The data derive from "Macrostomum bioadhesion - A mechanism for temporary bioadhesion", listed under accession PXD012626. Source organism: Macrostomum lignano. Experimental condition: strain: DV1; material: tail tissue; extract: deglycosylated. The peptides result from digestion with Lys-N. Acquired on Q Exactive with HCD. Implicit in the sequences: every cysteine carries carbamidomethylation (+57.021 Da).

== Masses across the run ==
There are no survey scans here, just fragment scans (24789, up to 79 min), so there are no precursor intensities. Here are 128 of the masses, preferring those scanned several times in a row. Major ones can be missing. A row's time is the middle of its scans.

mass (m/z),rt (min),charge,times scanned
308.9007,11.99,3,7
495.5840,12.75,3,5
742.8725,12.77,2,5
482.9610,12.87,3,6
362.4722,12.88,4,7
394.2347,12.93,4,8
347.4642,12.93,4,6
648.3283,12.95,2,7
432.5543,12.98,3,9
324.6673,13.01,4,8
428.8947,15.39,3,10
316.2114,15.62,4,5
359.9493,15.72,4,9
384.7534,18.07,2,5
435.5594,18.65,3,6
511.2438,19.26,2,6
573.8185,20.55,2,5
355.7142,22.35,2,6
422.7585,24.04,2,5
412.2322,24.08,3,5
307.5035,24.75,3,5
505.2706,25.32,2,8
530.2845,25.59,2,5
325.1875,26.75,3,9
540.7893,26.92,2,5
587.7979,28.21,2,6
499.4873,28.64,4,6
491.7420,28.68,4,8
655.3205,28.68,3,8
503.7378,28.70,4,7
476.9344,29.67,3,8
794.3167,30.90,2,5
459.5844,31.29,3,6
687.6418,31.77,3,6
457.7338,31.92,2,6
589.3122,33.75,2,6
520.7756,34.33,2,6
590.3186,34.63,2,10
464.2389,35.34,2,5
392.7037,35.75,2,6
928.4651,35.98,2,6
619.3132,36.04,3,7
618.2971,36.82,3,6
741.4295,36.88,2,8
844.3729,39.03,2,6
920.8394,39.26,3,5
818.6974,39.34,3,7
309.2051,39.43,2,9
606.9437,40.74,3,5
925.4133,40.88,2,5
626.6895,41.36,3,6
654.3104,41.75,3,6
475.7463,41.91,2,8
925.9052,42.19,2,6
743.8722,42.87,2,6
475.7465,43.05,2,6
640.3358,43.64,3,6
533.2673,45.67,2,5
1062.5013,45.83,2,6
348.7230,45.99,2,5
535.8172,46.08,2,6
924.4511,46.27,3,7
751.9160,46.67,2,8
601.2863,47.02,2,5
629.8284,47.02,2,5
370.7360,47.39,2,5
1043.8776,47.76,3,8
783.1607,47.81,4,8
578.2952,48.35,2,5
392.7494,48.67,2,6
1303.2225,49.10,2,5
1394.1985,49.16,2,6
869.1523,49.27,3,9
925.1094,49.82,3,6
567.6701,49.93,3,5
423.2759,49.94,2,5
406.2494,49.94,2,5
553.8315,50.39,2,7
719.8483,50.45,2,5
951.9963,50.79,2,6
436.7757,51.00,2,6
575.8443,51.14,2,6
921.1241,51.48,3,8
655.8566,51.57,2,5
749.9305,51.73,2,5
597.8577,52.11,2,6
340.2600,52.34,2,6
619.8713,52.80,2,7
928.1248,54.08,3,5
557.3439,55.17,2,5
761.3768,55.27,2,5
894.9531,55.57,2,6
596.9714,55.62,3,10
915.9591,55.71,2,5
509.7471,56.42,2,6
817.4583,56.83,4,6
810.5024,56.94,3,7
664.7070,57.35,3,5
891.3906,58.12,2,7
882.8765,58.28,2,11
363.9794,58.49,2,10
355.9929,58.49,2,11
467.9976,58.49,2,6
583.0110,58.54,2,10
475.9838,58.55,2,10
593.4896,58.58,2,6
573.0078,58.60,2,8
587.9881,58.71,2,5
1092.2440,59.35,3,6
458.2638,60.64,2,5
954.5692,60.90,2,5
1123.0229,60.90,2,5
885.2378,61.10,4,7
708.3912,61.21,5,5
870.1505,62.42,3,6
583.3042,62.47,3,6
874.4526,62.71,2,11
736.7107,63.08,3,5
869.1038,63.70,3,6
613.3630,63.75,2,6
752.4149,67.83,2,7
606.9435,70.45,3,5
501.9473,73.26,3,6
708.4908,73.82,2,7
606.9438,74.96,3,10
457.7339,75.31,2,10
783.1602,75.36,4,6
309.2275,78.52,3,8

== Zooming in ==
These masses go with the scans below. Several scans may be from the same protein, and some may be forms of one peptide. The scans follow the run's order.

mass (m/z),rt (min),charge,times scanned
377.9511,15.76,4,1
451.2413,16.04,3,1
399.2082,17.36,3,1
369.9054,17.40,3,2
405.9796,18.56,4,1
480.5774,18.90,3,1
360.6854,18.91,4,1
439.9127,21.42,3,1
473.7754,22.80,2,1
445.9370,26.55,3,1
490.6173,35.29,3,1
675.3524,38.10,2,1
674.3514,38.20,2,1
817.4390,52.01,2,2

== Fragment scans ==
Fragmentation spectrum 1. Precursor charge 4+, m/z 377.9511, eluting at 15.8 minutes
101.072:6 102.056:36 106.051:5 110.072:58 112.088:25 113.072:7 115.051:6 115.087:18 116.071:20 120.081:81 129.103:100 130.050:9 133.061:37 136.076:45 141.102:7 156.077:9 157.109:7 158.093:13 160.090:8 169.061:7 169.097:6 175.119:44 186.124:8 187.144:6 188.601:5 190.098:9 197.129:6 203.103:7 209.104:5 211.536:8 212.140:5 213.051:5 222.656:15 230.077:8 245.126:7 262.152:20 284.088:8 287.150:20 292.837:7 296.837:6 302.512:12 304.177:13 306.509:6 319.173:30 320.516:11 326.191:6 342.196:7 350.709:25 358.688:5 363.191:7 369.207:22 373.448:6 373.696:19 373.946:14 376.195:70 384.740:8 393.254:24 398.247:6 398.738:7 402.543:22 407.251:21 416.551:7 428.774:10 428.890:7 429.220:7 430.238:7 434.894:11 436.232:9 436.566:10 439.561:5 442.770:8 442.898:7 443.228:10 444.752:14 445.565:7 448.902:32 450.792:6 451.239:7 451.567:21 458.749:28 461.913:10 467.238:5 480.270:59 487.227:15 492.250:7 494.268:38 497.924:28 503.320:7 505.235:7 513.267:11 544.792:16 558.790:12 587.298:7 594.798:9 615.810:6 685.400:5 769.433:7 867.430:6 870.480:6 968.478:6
Interpretation: FRYPRRGAEGGSR - 99%
Protein: a variant or close relative of Uncharacterized protein (BOX15_Mlig013242g1, A0A267GKU4)
Peak labels: {"120.081": "Imm-F", "376.195": "y4", "136.076": "Imm-Y", "175.119": "y1", "494.268": "b8-NH3²⁺", "102.056": "Imm-E", "319.173": "y3", "458.749": "b7-NH3²⁺", "112.088": "Imm-R-NH3", "402.543": "y11³⁺", "287.150": "b2-NH3", "262.152": "y2", "373.696": "p-NH3⁴⁺", "487.227": "y5-H2O", "373.946": "p-NH3⁴⁺ M+1", "304.177": "b2", "158.093": "y1-NH3", "558.790": "b9-NH3²⁺", "513.267": "y10-NH3²⁺", "594.798": "y11-NH3²⁺", "160.090": "y3²⁺", "445.565": "b12³⁺", "430.238": "b6-NH3²⁺", "245.126": "y2-NH3", "416.551": "b11³⁺", "292.837": "b6³⁺", "505.235": "y5", "157.109": "y1-H2O", "587.298": "b10-NH3²⁺", "373.448": "p-H2O⁴⁺", "615.810": "b11-NH3²⁺", "467.238": "b3", "188.601": "y4²⁺"}

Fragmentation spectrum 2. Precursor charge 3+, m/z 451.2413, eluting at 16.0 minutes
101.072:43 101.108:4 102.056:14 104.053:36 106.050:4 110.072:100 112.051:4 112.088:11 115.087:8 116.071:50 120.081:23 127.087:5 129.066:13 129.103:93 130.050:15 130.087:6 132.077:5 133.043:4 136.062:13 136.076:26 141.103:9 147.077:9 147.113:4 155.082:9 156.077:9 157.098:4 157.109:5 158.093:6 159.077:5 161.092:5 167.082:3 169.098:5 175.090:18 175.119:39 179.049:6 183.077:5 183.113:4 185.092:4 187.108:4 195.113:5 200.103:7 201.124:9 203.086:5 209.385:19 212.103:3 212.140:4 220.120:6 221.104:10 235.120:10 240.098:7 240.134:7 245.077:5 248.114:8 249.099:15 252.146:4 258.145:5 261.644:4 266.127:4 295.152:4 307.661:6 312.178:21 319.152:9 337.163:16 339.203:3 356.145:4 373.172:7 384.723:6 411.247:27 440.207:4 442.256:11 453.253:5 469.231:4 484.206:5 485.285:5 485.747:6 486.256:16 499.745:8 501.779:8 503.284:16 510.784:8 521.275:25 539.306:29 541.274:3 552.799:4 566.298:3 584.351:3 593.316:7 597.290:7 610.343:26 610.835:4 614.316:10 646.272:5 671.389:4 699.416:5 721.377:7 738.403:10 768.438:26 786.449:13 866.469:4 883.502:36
Interpretation: KEDLQQAQVHR - 99%
Protein: Small ribosomal subunit protein uS10 (A0A1I8I2Q5)
Peak labels: {"110.072": "Imm-H", "101.072": "Imm-Q", "175.119": "y1", "539.306": "y4", "411.247": "y3", "610.343": "y5", "312.178": "y2", "486.256": "b4", "102.056": "Imm-E", "112.088": "Imm-R-NH3", "614.316": "b5", "235.120": "b4-NH3²⁺", "738.403": "y6", "240.134": "b2-H2O", "373.172": "b3", "593.316": "y5-NH3", "721.377": "y6-NH3", "597.290": "b5-NH3", "307.661": "b5²⁺", "158.093": "y1-NH3", "258.145": "b2", "157.109": "y1-H2O", "295.152": "y2-NH3", "101.108": "a1", "261.644": "y4-NH3²⁺", "866.469": "y7", "356.145": "b3-NH3", "469.231": "b4-NH3"}

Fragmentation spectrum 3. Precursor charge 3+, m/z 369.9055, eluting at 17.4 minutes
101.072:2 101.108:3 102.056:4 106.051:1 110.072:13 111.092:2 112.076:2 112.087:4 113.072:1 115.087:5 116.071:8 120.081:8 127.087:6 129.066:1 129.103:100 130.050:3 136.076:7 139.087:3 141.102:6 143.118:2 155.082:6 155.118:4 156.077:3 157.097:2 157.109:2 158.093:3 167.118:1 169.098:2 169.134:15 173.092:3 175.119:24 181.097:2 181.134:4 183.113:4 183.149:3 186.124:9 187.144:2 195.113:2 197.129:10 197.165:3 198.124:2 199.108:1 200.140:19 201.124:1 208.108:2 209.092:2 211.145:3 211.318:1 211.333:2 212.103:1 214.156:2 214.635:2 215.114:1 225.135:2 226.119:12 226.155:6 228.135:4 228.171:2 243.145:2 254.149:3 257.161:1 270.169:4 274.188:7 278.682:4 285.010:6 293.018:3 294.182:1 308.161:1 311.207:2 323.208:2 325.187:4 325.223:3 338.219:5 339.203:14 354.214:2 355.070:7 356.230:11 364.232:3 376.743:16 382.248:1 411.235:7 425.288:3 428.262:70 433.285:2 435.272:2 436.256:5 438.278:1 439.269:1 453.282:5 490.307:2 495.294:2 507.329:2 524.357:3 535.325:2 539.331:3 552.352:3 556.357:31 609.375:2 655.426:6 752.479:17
Interpretation: KNLPVKGPVR - 99%
Protein: Small ribosomal subunit protein uS10 (A0A1I8I2Q5)
Peak labels: {"428.262": "y4", "556.357": "y5", "175.119": "y1", "200.140": "internal NL-CO", "752.479": "y7", "376.743": "y7²⁺", "169.134": "internal PV-CO", "339.203": "b3-NH3", "226.119": "b2-NH3", "356.230": "b3", "197.129": "internal PV", "186.124": "y3²⁺", "274.188": "y2", "411.235": "y4-NH3", "155.082": "internal GP", "127.087": "internal GP-CO", "655.426": "y6", "338.219": "b3-H2O", "436.256": "b4-NH3", "453.282": "b4", "278.682": "y5²⁺", "112.087": "Imm-R-NH3", "270.169": "y5-NH3²⁺", "228.135": "internal NL", "325.187": "internal NLP", "183.149": "internal LP-CO", "325.223": "internal PVK", "524.357": "a5", "158.093": "y1-NH3", "539.331": "y5-NH3", "364.232": "p-NH3³⁺", "552.352": "b5", "211.145": "internal LP", "254.149": "internal GPV", "425.288": "a4", "101.108": "a1", "535.325": "b5-NH3", "243.145": "b2", "433.285": "y8²⁺", "354.214": "y3-NH3", "214.635": "y4²⁺", "490.307": "y9²⁺", "228.171": "internal VK", "157.109": "y1-H2O", "225.135": "b2-H2O", "435.272": "b4-H2O", "113.072": "b2-H2O²⁺", "257.161": "y2-NH3", "382.248": "internal PVKG"}

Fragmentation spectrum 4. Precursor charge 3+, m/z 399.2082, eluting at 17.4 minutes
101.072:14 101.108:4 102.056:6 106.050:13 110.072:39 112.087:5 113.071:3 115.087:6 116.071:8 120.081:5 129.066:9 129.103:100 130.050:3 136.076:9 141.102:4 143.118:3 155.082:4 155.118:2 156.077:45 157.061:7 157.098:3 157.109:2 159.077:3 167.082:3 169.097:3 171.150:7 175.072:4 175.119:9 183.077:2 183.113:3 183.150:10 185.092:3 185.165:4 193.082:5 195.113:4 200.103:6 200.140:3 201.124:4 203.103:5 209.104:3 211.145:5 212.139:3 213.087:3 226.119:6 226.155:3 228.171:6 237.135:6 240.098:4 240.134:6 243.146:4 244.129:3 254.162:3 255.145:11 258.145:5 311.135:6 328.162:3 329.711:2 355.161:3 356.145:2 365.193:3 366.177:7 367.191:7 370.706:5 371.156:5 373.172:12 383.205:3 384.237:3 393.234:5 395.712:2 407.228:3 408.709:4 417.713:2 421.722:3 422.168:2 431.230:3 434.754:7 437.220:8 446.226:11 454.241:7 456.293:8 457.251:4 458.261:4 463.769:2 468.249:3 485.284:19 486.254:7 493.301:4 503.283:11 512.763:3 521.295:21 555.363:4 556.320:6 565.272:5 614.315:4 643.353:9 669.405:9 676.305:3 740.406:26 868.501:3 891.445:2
Relative to scan 2, this peptide measures about 156.10 Da lighter. The peaks in common include scan 2's b2, b3, b4 and b5. Moved by the same mass: that scan's y2 to 156.077 (y1 here), y3 to 255.145 (y2 here), y4 to 383.205 (y3 here), y5 to 454.241 (y4 here).
Interpretation: KEDLQQAQVH - 99%
Protein: Small ribosomal subunit protein uS10 (A0A1I8I2Q5)
Peak labels: {"156.077": "y1", "110.072": "Imm-H", "101.072": "Imm-Q", "373.172": "b3", "255.145": "y2", "437.220": "y4-NH3", "366.177": "y3-NH3", "454.241": "y4", "486.254": "b4", "237.135": "y2-H2O", "102.056": "Imm-E", "240.134": "b2-H2O", "565.272": "y5-NH3", "258.145": "b2", "458.261": "a4", "101.108": "a1", "614.315": "b5", "355.161": "b3-H2O", "328.162": "internal QQA", "365.193": "y3-H2O", "468.249": "b4-H2O", "383.205": "y3", "356.145": "b3-NH3"}

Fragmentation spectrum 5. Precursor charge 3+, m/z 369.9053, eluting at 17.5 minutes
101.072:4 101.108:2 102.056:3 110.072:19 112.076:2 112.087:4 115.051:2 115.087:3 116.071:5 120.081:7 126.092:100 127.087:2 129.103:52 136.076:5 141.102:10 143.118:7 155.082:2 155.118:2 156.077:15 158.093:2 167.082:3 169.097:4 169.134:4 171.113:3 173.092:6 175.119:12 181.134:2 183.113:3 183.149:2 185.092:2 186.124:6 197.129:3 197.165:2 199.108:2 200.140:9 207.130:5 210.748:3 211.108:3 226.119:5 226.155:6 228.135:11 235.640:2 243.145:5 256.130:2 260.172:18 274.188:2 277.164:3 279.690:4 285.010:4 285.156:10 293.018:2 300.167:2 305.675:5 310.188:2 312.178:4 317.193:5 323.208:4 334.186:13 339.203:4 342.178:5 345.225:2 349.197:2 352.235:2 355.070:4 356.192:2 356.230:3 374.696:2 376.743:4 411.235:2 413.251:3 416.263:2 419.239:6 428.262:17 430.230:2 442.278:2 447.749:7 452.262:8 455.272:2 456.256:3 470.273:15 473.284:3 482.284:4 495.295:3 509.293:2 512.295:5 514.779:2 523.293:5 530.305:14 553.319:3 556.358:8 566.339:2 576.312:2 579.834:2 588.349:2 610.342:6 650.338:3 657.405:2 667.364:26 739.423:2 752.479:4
The same precursor as scan 3 and at about the same time. Recurring here: scan 3's b3, y1, y2, y3²⁺, y4, y5, y7 and y7²⁺.
Interpretation: KNLPVKGPVR - 90%
Protein: Small ribosomal subunit protein uS10 (A0A1I8I2Q5)
Peak labels: {"428.262": "y4", "175.119": "y1", "556.358": "y5", "186.124": "y3²⁺", "243.145": "b2", "226.119": "b2-NH3", "376.743": "y7²⁺", "339.203": "b3-NH3", "112.087": "Imm-R-NH3", "752.479": "y7", "356.230": "b3", "158.093": "y1-NH3", "101.108": "a1", "411.235": "y4-NH3", "274.188": "y2"}

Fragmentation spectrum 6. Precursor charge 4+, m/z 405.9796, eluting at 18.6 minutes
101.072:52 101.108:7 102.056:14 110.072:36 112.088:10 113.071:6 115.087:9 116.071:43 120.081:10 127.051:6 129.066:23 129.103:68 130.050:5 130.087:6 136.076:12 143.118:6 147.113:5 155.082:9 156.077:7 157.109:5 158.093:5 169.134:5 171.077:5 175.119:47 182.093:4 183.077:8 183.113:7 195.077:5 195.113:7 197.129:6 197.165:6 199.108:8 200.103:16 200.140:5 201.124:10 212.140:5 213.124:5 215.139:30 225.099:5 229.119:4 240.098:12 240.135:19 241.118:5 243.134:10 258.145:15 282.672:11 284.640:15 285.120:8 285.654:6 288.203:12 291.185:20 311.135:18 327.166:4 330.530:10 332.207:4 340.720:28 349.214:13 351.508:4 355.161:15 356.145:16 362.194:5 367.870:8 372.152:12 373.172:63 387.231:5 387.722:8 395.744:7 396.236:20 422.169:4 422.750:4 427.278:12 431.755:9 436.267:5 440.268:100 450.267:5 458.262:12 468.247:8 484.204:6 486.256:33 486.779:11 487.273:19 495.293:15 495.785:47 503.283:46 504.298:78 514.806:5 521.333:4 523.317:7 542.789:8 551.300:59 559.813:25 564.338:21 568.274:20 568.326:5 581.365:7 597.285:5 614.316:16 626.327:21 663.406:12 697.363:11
Compared with scan 2, this peptide measures about 269.19 Da heavier. Recurring here: that scan's b2, b3, b4, b5 and y1. Moved by the same mass: that scan's y2 to 581.365 (y4 here).
Interpretation: KEDLQQAQVHRIR - 99%
Protein: Small ribosomal subunit protein uS10 (A0A1I8I2Q5)
Peak labels: {"440.268": "y7²⁺", "504.298": "y8²⁺", "373.172": "b3", "101.072": "Imm-Q", "175.119": "y1", "495.785": "y8-NH3²⁺", "110.072": "Imm-H", "486.256": "b4", "340.720": "y5²⁺", "559.813": "y9-NH3²⁺", "564.338": "y4-NH3", "396.236": "y6-NH3²⁺", "291.185": "y4²⁺", "240.135": "b2-H2O", "614.316": "b5", "356.145": "b3-NH3", "200.103": "internal QA", "258.145": "b2", "355.161": "b3-H2O", "102.056": "Imm-E", "663.406": "y5-NH3", "427.278": "y3-NH3", "458.262": "a4", "288.203": "y2", "282.672": "y4-NH3²⁺", "112.088": "Imm-R-NH3", "201.124": "internal DL-CO", "431.755": "y7-NH3²⁺", "468.247": "b4-H2O", "101.108": "a1", "581.365": "y4", "158.093": "y1-NH3", "157.109": "y1-H2O", "241.118": "b2-NH3", "597.285": "b5-NH3", "568.326": "y9²⁺", "332.207": "y5-NH3²⁺", "229.119": "internal DL"}

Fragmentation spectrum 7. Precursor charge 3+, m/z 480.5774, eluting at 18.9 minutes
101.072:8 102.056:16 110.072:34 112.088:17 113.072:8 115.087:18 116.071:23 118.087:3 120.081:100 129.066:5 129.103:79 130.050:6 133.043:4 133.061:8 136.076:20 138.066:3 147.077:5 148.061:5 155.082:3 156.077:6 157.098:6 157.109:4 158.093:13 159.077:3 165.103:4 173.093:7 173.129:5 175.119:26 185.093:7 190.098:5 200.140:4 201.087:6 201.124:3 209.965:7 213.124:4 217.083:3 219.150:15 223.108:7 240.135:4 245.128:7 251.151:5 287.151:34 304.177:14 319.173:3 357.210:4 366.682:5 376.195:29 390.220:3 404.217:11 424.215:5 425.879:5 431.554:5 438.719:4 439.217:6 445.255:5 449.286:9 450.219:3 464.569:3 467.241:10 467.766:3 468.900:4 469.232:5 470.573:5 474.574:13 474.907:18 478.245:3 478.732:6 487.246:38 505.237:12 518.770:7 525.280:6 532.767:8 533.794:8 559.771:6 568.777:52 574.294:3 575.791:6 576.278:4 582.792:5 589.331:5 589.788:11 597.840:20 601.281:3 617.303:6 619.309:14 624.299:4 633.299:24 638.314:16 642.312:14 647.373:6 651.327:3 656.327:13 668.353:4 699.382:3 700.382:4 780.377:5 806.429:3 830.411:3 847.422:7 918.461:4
Interpretation: FRYPSRGAEGGSR - 99%
Protein: Uncharacterized protein (BOX15_Mlig013242g1, A0A267GKU4)
Peak labels: {"120.081": "Imm-F", "568.777": "y11²⁺", "487.246": "y10²⁺", "287.151": "b2-NH3", "376.195": "y4", "175.119": "y1", "633.299": "y7", "136.076": "Imm-Y", "474.907": "p-NH3³⁺", "112.088": "Imm-R-NH3", "102.056": "Imm-E", "638.314": "y12-NH3²⁺", "304.177": "b2", "158.093": "y1-NH3", "474.574": "p-H2O³⁺", "505.237": "y5", "589.788": "b11²⁺", "404.217": "b6²⁺", "467.241": "b3", "101.072": "internal GA-CO", "532.767": "b9²⁺", "185.093": "internal PS", "245.128": "y2-NH3", "173.093": "internal AE-CO", "847.422": "b7-NH3", "201.087": "internal AE", "157.098": "internal PS-CO", "559.771": "y11-H2O²⁺", "478.732": "y10-NH3²⁺", "431.554": "y12³⁺", "129.066": "internal GA", "424.215": "b7-NH3²⁺", "576.278": "y6", "157.109": "y1-H2O", "624.299": "b12-H2O²⁺", "438.719": "y9²⁺", "918.461": "b8-NH3", "651.327": "b5", "478.245": "y10-H2O²⁺", "450.219": "b3-NH3", "319.173": "y3"}

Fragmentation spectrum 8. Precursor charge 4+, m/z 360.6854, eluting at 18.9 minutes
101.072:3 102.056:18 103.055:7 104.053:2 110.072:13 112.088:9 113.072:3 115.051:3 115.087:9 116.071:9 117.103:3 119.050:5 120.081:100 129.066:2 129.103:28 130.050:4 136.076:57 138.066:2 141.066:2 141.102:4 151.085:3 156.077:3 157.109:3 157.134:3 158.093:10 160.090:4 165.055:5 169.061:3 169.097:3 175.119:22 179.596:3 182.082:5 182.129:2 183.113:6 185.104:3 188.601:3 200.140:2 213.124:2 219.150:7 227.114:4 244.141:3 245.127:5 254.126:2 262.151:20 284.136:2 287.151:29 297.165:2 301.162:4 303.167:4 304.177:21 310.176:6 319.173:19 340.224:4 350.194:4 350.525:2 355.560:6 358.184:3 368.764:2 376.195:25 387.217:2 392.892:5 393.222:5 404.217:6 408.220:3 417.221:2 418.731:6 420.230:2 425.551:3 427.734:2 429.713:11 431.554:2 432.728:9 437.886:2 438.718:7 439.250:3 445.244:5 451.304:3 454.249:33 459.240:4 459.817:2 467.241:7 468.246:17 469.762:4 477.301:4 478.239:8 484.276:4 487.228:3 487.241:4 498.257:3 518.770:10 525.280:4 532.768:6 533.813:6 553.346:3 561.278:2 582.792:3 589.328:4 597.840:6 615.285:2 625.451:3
Same neutral mass as scan 7, at another charge and at about the same time. The peaks in common include scan 7's b6²⁺, b9²⁺, y1, y3, y4, y9²⁺, y10²⁺ and y12³⁺.
Interpretation: FRYPSRGAEGGSR - 99%
Protein: Uncharacterized protein (BOX15_Mlig013242g1, A0A267GKU4)
Peak labels: {"120.081": "Imm-F", "136.076": "Imm-Y", "287.151": "b2-NH3", "376.195": "y4", "175.119": "y1", "304.177": "b2", "262.151": "y2", "319.173": "y3", "102.056": "Imm-E", "468.246": "b8²⁺", "429.713": "y9-H2O²⁺", "158.093": "y1-NH3", "432.728": "b7²⁺", "112.088": "Imm-R-NH3", "478.239": "y10-H2O²⁺", "467.241": "b3", "438.718": "y9²⁺", "532.768": "b9²⁺", "404.217": "b6²⁺", "245.127": "y2-NH3", "160.090": "y3²⁺", "459.240": "b8-H2O²⁺", "301.162": "y3-H2O", "487.241": "y10²⁺", "487.228": "y5-H2O", "151.085": "y3-H2O²⁺", "439.250": "a3", "101.072": "internal GA-CO", "179.596": "y4-H2O²⁺", "157.109": "y1-H2O", "358.184": "y4-H2O", "244.141": "y2-H2O", "115.051": "internal GG", "188.601": "y4²⁺", "561.278": "b10²⁺", "431.554": "y12³⁺", "615.285": "y7-H2O", "129.066": "internal GA"}

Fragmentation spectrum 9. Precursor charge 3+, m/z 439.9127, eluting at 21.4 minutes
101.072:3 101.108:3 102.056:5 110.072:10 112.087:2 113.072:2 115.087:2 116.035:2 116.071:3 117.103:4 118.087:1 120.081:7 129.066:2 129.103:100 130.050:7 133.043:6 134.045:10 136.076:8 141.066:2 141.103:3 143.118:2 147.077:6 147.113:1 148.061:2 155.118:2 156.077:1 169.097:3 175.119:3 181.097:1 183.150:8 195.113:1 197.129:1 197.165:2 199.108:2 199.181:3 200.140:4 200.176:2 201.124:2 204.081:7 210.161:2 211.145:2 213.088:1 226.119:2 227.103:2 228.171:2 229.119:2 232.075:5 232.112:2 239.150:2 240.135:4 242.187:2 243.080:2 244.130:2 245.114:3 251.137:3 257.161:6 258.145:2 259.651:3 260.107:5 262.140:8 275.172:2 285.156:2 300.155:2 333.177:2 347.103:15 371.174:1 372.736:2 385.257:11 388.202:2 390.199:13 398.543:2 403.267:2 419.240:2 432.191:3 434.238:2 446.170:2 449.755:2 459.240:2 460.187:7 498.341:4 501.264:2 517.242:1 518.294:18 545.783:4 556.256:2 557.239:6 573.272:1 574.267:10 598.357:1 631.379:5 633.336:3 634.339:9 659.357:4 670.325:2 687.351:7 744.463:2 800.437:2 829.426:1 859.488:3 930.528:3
Interpretation: KVCADLIKGAKD - 99%
Protein: Small ribosomal subunit protein uS10 (A0A1I8I2Q5)
Peak labels: {"518.294": "y5", "347.103": "internal CAD", "390.199": "y4", "385.257": "internal KGAK", "574.267": "b5", "134.045": "y1", "262.140": "y2", "687.351": "b6", "460.187": "internal CADL", "557.239": "b5-NH3", "257.161": "internal KGA", "133.043": "Imm-C(cam)", "631.379": "y6", "545.783": "y10²⁺", "659.357": "a6", "930.528": "y9", "101.108": "a1", "859.488": "y8", "245.114": "y2-NH3", "259.651": "y5²⁺", "251.137": "y5-NH3²⁺", "670.325": "b6-NH3", "116.035": "y1-H2O", "333.177": "y3", "300.155": "internal ADL", "459.240": "b4", "211.145": "b2-NH3", "744.463": "y7", "800.437": "b7", "434.238": "p-NH3³⁺", "388.202": "b3", "446.170": "internal VCAD", "228.171": "b2", "244.130": "y2-H2O", "372.736": "y7²⁺", "556.256": "b5-H2O", "200.176": "a2", "501.264": "y5-NH3", "210.161": "b2-H2O", "371.174": "b3-NH3"}

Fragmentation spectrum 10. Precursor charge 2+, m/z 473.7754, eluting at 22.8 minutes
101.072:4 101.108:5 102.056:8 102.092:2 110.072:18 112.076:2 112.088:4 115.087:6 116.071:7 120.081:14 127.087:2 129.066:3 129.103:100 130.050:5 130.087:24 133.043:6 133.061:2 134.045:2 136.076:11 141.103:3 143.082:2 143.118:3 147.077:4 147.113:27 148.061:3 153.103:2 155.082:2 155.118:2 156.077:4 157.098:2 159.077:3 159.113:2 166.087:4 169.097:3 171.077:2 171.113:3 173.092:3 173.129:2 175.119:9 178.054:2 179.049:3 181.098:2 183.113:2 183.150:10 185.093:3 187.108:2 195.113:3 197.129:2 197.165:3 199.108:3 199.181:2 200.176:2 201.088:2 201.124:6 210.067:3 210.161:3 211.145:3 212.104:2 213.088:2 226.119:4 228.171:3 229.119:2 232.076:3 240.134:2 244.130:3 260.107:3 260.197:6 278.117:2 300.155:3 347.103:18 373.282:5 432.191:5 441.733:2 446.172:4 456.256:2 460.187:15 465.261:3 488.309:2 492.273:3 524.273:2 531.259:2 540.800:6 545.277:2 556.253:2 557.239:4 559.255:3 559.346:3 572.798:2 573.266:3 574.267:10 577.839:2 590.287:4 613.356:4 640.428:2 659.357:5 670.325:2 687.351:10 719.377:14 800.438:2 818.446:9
Against scan 9, this peptide measures about 371.18 Da lighter. Recurring here: that scan's b2, b5, b6 and b7. Moved by the same mass: that scan's y5 to 147.113 (y1 here), y6 to 260.197 (y2 here), y7 to 373.282 (y3 here), y8 to 488.309 (y4 here), y9 to 559.346 (y5 here).
Interpretation: KVCADLIK - 99%
Protein: Small ribosomal subunit protein uS10 (A0A1I8I2Q5)
Peak labels: {"129.103": "y1-H2O", "147.113": "y1", "130.087": "y1-NH3", "347.103": "internal CAD", "460.187": "internal CADL", "719.377": "y6", "687.351": "b6", "574.267": "b5", "818.446": "y7", "133.043": "Imm-C(cam)", "260.197": "y2", "101.108": "a1", "373.282": "y3", "659.357": "a6", "557.239": "b5-NH3", "446.172": "internal VCAD", "465.261": "p-NH3²⁺", "210.161": "b2-H2O", "228.171": "b2", "211.145": "b2-NH3", "559.346": "y5", "300.155": "internal ADL", "670.325": "b6-NH3", "800.438": "b7", "200.176": "a2", "556.253": "b5-H2O", "488.309": "y4"}

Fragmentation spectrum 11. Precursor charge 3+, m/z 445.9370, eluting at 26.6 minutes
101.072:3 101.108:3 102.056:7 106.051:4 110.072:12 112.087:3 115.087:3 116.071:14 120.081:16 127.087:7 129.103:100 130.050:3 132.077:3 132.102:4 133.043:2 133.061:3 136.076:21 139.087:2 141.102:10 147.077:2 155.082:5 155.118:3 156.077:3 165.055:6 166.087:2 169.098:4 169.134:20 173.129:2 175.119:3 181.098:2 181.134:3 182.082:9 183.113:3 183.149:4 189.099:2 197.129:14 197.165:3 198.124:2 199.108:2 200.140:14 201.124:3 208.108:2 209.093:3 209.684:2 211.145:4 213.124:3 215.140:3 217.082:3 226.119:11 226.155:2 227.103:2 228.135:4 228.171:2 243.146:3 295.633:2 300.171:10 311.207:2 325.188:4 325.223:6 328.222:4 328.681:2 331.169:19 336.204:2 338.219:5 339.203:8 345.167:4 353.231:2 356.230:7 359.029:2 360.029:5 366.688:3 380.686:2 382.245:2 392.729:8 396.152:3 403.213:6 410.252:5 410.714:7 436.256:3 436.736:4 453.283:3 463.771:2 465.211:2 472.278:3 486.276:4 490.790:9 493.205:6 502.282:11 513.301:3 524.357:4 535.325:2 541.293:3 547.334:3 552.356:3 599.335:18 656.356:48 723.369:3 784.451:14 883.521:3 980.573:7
Against scan 3, the neutral mass is about 228.09 Da heavier. The peaks in common include scan 3's b2, b3, b4 and b5. Shifted by that mass, divided by the ion's charge: scan 3's y1 to 403.213 (y3 here), y2 to 502.282 (y4 here), y3²⁺ to 300.171 (y5²⁺ here), y4 to 656.356 (y6 here), y4²⁺ to 328.681 (y6²⁺ here).
Interpretation: KNLPVKGPVRMP - 99%
Protein: Small ribosomal subunit protein uS10 (A0A1I8I2Q5)
Peak labels: {"656.356": "y6", "599.335": "y5", "116.071": "y1", "784.451": "y7", "502.282": "y4", "226.119": "b2-NH3", "300.171": "y5²⁺", "490.790": "y9²⁺", "339.203": "b3-NH3", "392.729": "y7²⁺", "356.230": "b3", "980.573": "y9", "403.213": "y3", "325.223": "internal PVK", "410.252": "internal GPVR", "338.219": "b3-H2O", "325.188": "internal NLP", "524.357": "a5", "552.356": "b5", "101.108": "a1", "453.283": "b4", "883.521": "y8", "243.146": "b2", "547.334": "y10²⁺", "436.256": "b4-NH3", "112.087": "Imm-R-NH3", "382.245": "internal PVKG", "535.325": "b5-NH3", "353.231": "internal PVR", "328.681": "y6²⁺"}

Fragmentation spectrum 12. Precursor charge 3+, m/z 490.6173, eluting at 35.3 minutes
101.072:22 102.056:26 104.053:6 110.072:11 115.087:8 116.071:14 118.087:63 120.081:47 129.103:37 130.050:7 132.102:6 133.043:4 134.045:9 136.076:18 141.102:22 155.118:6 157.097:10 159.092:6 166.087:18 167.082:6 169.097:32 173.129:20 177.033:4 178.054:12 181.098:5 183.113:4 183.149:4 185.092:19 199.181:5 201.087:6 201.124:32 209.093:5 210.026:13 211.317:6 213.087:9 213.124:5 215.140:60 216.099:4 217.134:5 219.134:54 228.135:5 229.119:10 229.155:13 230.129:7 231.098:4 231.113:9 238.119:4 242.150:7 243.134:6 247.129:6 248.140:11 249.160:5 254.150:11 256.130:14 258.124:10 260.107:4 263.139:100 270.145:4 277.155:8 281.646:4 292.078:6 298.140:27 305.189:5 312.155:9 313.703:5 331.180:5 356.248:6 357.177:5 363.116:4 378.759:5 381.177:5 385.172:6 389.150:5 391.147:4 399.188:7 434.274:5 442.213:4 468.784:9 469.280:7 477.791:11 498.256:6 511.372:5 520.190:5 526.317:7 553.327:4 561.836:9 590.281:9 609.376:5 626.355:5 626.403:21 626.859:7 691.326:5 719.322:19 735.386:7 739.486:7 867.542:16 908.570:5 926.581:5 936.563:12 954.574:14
Interpretation: KRLIDLQSPAETV - 99%
Protein: Small ribosomal subunit protein uS10 (A0A1I8I2Q5)
Peak labels: {"118.087": "y1", "219.134": "y2", "201.124": "y2-H2O", "298.140": "internal PAE", "102.056": "Imm-E", "101.072": "Imm-Q", "626.403": "b5", "867.542": "b7", "954.574": "b8", "256.130": "internal SPA", "936.563": "b8-H2O", "477.791": "b8²⁺", "561.836": "b10²⁺", "468.784": "b8-H2O²⁺", "626.859": "b11²⁺ M+1", "469.280": "b8-NH3²⁺", "526.317": "b9²⁺", "739.486": "b6", "399.188": "internal PAET", "385.172": "internal SPAE", "498.256": "y5-H2O", "926.581": "a8", "434.274": "b7²⁺", "626.355": "b11²⁺", "357.177": "internal DLQ", "313.703": "b5²⁺", "511.372": "b4", "609.376": "b5-NH3", "305.189": "b5-NH3²⁺", "238.119": "internal SPA-H2O", "553.327": "b10-NH3²⁺"}

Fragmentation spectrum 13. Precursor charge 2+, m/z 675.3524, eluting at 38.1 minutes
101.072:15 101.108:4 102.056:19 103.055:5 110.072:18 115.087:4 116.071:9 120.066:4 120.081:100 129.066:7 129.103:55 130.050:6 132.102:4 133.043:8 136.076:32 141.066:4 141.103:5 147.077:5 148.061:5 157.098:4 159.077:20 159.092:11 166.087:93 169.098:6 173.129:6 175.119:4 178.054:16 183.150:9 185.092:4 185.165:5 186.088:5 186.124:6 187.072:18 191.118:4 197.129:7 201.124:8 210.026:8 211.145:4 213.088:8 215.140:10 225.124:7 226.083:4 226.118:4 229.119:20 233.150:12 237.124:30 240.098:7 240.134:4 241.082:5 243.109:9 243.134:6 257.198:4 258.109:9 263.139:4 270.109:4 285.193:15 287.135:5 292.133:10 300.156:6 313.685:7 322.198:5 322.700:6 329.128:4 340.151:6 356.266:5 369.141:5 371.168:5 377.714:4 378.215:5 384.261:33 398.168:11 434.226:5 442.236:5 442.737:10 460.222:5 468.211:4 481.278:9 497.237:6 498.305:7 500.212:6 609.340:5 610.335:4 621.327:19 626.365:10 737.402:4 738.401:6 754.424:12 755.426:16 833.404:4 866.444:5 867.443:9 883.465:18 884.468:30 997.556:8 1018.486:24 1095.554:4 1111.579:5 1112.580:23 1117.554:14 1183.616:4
Interpretation: KGVVNQQELDAF picked at isotope +2 - 99%
Protein: Uncharacterized protein (BOX15_Mlig013242g1, A0A267GKU4)
Peak labels: {"120.081": "Imm-F", "166.087": "y1", "384.261": "b4", "237.124": "y2", "884.468": "b8 M+1", "1112.580": "b10 M+1", "102.056": "Imm-E", "883.465": "b8", "755.426": "b7 M+1", "285.193": "b3", "101.072": "Imm-Q", "754.424": "b7", "626.365": "b6", "442.737": "b8²⁺ M+1", "481.278": "b5-NH3", "867.443": "b8-NH3 M+1", "498.305": "b5", "313.685": "b6²⁺", "186.124": "b2", "300.156": "internal LDA", "169.098": "b2-NH3", "738.401": "b7-NH3 M+1", "500.212": "internal NQQE", "371.168": "internal NQQ", "1111.579": "b10", "442.236": "b8²⁺", "609.340": "b6-NH3", "866.444": "b8-NH3", "356.266": "a4", "378.215": "b7²⁺ M+1", "257.198": "a3", "377.714": "b7²⁺", "737.402": "b7-NH3", "101.108": "a1"}

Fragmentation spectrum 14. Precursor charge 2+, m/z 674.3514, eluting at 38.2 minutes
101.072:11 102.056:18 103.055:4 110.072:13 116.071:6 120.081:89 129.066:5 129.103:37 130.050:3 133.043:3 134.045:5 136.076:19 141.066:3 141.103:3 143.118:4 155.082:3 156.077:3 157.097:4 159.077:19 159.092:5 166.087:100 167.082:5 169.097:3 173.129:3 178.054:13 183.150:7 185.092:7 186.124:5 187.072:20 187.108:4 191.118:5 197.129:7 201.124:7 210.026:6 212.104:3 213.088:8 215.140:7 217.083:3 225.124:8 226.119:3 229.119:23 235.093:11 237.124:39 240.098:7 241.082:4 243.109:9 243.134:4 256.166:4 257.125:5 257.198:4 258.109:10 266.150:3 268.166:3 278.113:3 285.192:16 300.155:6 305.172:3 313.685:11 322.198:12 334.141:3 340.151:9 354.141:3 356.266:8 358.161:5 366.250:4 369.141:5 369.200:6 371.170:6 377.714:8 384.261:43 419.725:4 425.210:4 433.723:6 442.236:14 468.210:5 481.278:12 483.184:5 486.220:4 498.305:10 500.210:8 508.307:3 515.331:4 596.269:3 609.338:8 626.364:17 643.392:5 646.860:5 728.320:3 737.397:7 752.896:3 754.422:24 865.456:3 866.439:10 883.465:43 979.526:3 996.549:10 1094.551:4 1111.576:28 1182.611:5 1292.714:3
Interpretation: KGVVNQQELDAF - 99%
Protein: Uncharacterized protein (BOX15_Mlig013242g1, A0A267GKU4)
Peak labels: {"166.087": "y1", "120.081": "Imm-F", "384.261": "b4", "883.465": "b8", "237.124": "y2", "129.103": "internal GV-CO", "1111.576": "b10", "754.422": "b7", "229.119": "internal LD", "187.072": "internal DA", "159.077": "internal DA-CO", "102.056": "Imm-E", "626.364": "b6", "285.192": "b3", "442.236": "b8²⁺", "481.278": "b5-NH3", "101.072": "Imm-Q", "313.685": "b6²⁺", "996.549": "b9", "866.439": "b8-NH3", "258.109": "internal QE", "498.305": "b5", "340.151": "internal ELD-H2O", "243.109": "internal NQ", "377.714": "b7²⁺", "356.266": "a4", "225.124": "internal EL-H2O", "500.210": "internal NQQE", "609.338": "b6-NH3", "201.124": "internal LD-CO", "737.397": "b7-NH3", "240.098": "internal QE-H2O", "215.140": "internal EL-CO", "433.723": "b8-NH3²⁺", "371.170": "internal NQQ", "300.155": "internal LDA", "369.200": "b7-NH3²⁺", "1182.611": "b11", "358.161": "internal ELD", "257.125": "internal QQ", "186.124": "b2", "486.220": "internal QELD", "1094.551": "b10-NH3", "257.198": "a3", "256.166": "internal GVV", "157.097": "internal GV", "366.250": "b4-H2O", "243.134": "internal EL", "169.097": "b2-NH3", "334.141": "y3-H2O", "979.526": "b9-NH3", "865.456": "b8-H2O", "268.166": "b3-NH3", "305.172": "b6-NH3²⁺"}

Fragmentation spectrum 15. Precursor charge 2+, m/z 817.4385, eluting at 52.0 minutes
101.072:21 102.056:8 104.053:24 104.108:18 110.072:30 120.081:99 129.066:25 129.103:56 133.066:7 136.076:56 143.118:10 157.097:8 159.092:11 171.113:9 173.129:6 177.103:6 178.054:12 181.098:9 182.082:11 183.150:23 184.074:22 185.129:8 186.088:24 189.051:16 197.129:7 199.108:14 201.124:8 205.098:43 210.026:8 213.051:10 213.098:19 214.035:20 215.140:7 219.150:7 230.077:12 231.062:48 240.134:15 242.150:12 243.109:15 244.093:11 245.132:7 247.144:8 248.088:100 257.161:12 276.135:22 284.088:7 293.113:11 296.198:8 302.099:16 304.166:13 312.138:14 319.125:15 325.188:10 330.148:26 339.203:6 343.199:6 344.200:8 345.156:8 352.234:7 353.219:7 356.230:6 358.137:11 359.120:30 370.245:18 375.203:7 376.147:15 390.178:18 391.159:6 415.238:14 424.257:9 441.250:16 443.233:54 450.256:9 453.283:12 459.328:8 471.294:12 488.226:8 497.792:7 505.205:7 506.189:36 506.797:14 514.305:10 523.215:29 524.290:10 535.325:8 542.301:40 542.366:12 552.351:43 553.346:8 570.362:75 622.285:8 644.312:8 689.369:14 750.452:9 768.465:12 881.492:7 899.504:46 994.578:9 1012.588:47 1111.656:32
Interpretation: KQLTVPTMLVFGAND - 99%
Protein: Uncharacterized protein (BOX15_Mlig013242g1, A0A267GKU4)
Peak labels: {"248.088": "y2", "120.081": "Imm-F", "570.362": "b5", "443.233": "internal PTML", "231.062": "y2-NH3", "1012.588": "b9", "899.504": "b8", "552.351": "b5-H2O", "205.098": "internal FG", "542.301": "internal PTMLV", "506.189": "y5-NH3", "1111.656": "b10", "359.120": "y4-NH3", "523.215": "y5", "330.148": "internal PTM", "129.066": "internal GA", "104.053": "Imm-M", "186.088": "internal AN", "276.135": "internal FGA", "101.072": "Imm-Q", "370.245": "b3", "390.178": "internal FGAN", "441.250": "b8-H2O²⁺", "302.099": "y3-NH3", "376.147": "y4", "319.125": "y3", "243.109": "internal GAN", "240.134": "b2-NH3", "689.369": "internal PTMLVF", "506.797": "b9²⁺", "199.108": "internal PT", "312.138": "internal PTM-H2O", "304.166": "internal VFG", "768.465": "b7", "542.366": "a5", "257.161": "b2", "471.294": "b4", "453.283": "b4-H2O", "242.150": "internal QL", "230.077": "y2-H2O", "358.137": "y4-H2O", "325.188": "internal QLT-H2O", "750.452": "b7-H2O", "171.113": "internal PT-CO", "181.098": "internal PT-H2O", "450.256": "b8²⁺", "994.578": "b9-H2O", "247.144": "internal VF", "201.124": "internal TV", "344.200": "internal MLV", "622.285": "y6", "197.129": "internal VP", "353.219": "b3-NH3", "219.150": "internal VF-CO", "505.205": "y5-H2O", "352.234": "b3-H2O", "245.132": "internal ML", "215.140": "internal LT", "375.203": "internal VFGA", "881.492": "b8-H2O", "497.792": "b9-H2O²⁺", "177.103": "internal FG-CO", "173.129": "internal TV-CO", "343.199": "internal QLT"}

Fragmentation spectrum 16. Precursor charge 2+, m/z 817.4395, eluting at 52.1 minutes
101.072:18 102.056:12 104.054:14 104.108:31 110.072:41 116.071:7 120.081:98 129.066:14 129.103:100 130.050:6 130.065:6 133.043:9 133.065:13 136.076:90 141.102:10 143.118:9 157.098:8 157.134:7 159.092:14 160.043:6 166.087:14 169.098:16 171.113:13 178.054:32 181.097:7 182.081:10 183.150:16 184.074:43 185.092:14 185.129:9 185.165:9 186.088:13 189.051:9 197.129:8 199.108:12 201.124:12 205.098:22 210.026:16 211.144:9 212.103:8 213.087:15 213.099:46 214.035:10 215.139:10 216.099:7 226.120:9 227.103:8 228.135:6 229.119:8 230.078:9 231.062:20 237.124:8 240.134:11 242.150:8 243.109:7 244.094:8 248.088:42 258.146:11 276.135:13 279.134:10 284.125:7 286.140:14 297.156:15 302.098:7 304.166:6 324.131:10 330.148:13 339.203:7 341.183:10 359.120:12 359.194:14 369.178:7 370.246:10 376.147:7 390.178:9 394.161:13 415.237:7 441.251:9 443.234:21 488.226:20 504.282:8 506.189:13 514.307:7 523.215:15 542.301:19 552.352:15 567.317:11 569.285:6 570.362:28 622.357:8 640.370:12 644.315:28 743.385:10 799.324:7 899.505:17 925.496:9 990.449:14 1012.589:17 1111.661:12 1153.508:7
Same precursor as scan 15 and at about the same time. Shared peaks include that scan's b3, b5, b8, b9, b10, y2, y4 and y5.
Interpretation: KQLTVPTMLVFGAND - 99%
Protein: Uncharacterized protein (BOX15_Mlig013242g1, A0A267GKU4)
Peak labels: {"120.081": "Imm-F", "248.088": "y2", "570.362": "b5", "443.234": "internal PTML", "231.062": "y2-NH3", "542.301": "internal PTMLV", "101.072": "Imm-Q", "899.505": "b8", "1012.589": "b9", "523.215": "y5", "552.352": "b5-H2O", "104.054": "Imm-M", "276.135": "internal FGA", "506.189": "y5-NH3", "330.148": "internal PTM", "359.120": "y4-NH3", "1111.661": "b10", "240.134": "b2-NH3", "370.246": "b3", "441.251": "b8-H2O²⁺", "390.178": "internal FGAN", "230.078": "y2-H2O", "243.109": "internal GAN", "302.098": "y3-NH3", "376.147": "y4", "304.166": "internal VFG"}

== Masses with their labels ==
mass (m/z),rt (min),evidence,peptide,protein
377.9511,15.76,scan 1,FRYPRRGAEGGSR,a variant or close relative of Uncharacterized protein (A0A267GKU4)
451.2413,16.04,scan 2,KEDLQQAQVHR,Small ribosomal subunit protein uS10 (A0A1I8I2Q5)
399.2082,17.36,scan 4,KEDLQQAQVH,Small ribosomal subunit protein uS10 (A0A1I8I2Q5)
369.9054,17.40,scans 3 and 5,KNLPVKGPVR,Small ribosomal subunit protein uS10 (A0A1I8I2Q5)
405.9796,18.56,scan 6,KEDLQQAQVHRIR,Small ribosomal subunit protein uS10 (A0A1I8I2Q5)
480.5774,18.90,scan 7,FRYPSRGAEGGSR,Uncharacterized protein (A0A267GKU4)
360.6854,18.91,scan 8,FRYPSRGAEGGSR,Uncharacterized protein (A0A267GKU4)
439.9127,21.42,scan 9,KVCADLIKGAKD,Small ribosomal subunit protein uS10 (A0A1I8I2Q5)
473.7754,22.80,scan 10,KVCADLIK,Small ribosomal subunit protein uS10 (A0A1I8I2Q5)
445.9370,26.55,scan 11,KNLPVKGPVRMP,Small ribosomal subunit protein uS10 (A0A1I8I2Q5)
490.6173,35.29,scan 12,KRLIDLQSPAETV,Small ribosomal subunit protein uS10 (A0A1I8I2Q5)
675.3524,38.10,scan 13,KGVVNQQELDAF picked at isotope +2,Uncharacterized protein (A0A267GKU4)
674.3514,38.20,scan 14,KGVVNQQELDAF,Uncharacterized protein (A0A267GKU4)
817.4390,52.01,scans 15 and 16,KQLTVPTMLVFGAND,Uncharacterized protein (A0A267GKU4)

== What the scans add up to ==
- Scans 1, 7, 8, 13, 14, 15 and 16: 4 peptides of Uncharacterized protein (BOX15_Mlig013242g1, A0A267GKU4) or of its close relatives.
- Scans 2, 3, 4, 5, 6, 9, 10, 11 and 12: 8 peptides of Small ribosomal subunit protein uS10 (A0A1I8I2Q5). These scans cover residues 180-192, 205-228 and 257-269 of its 707 residues.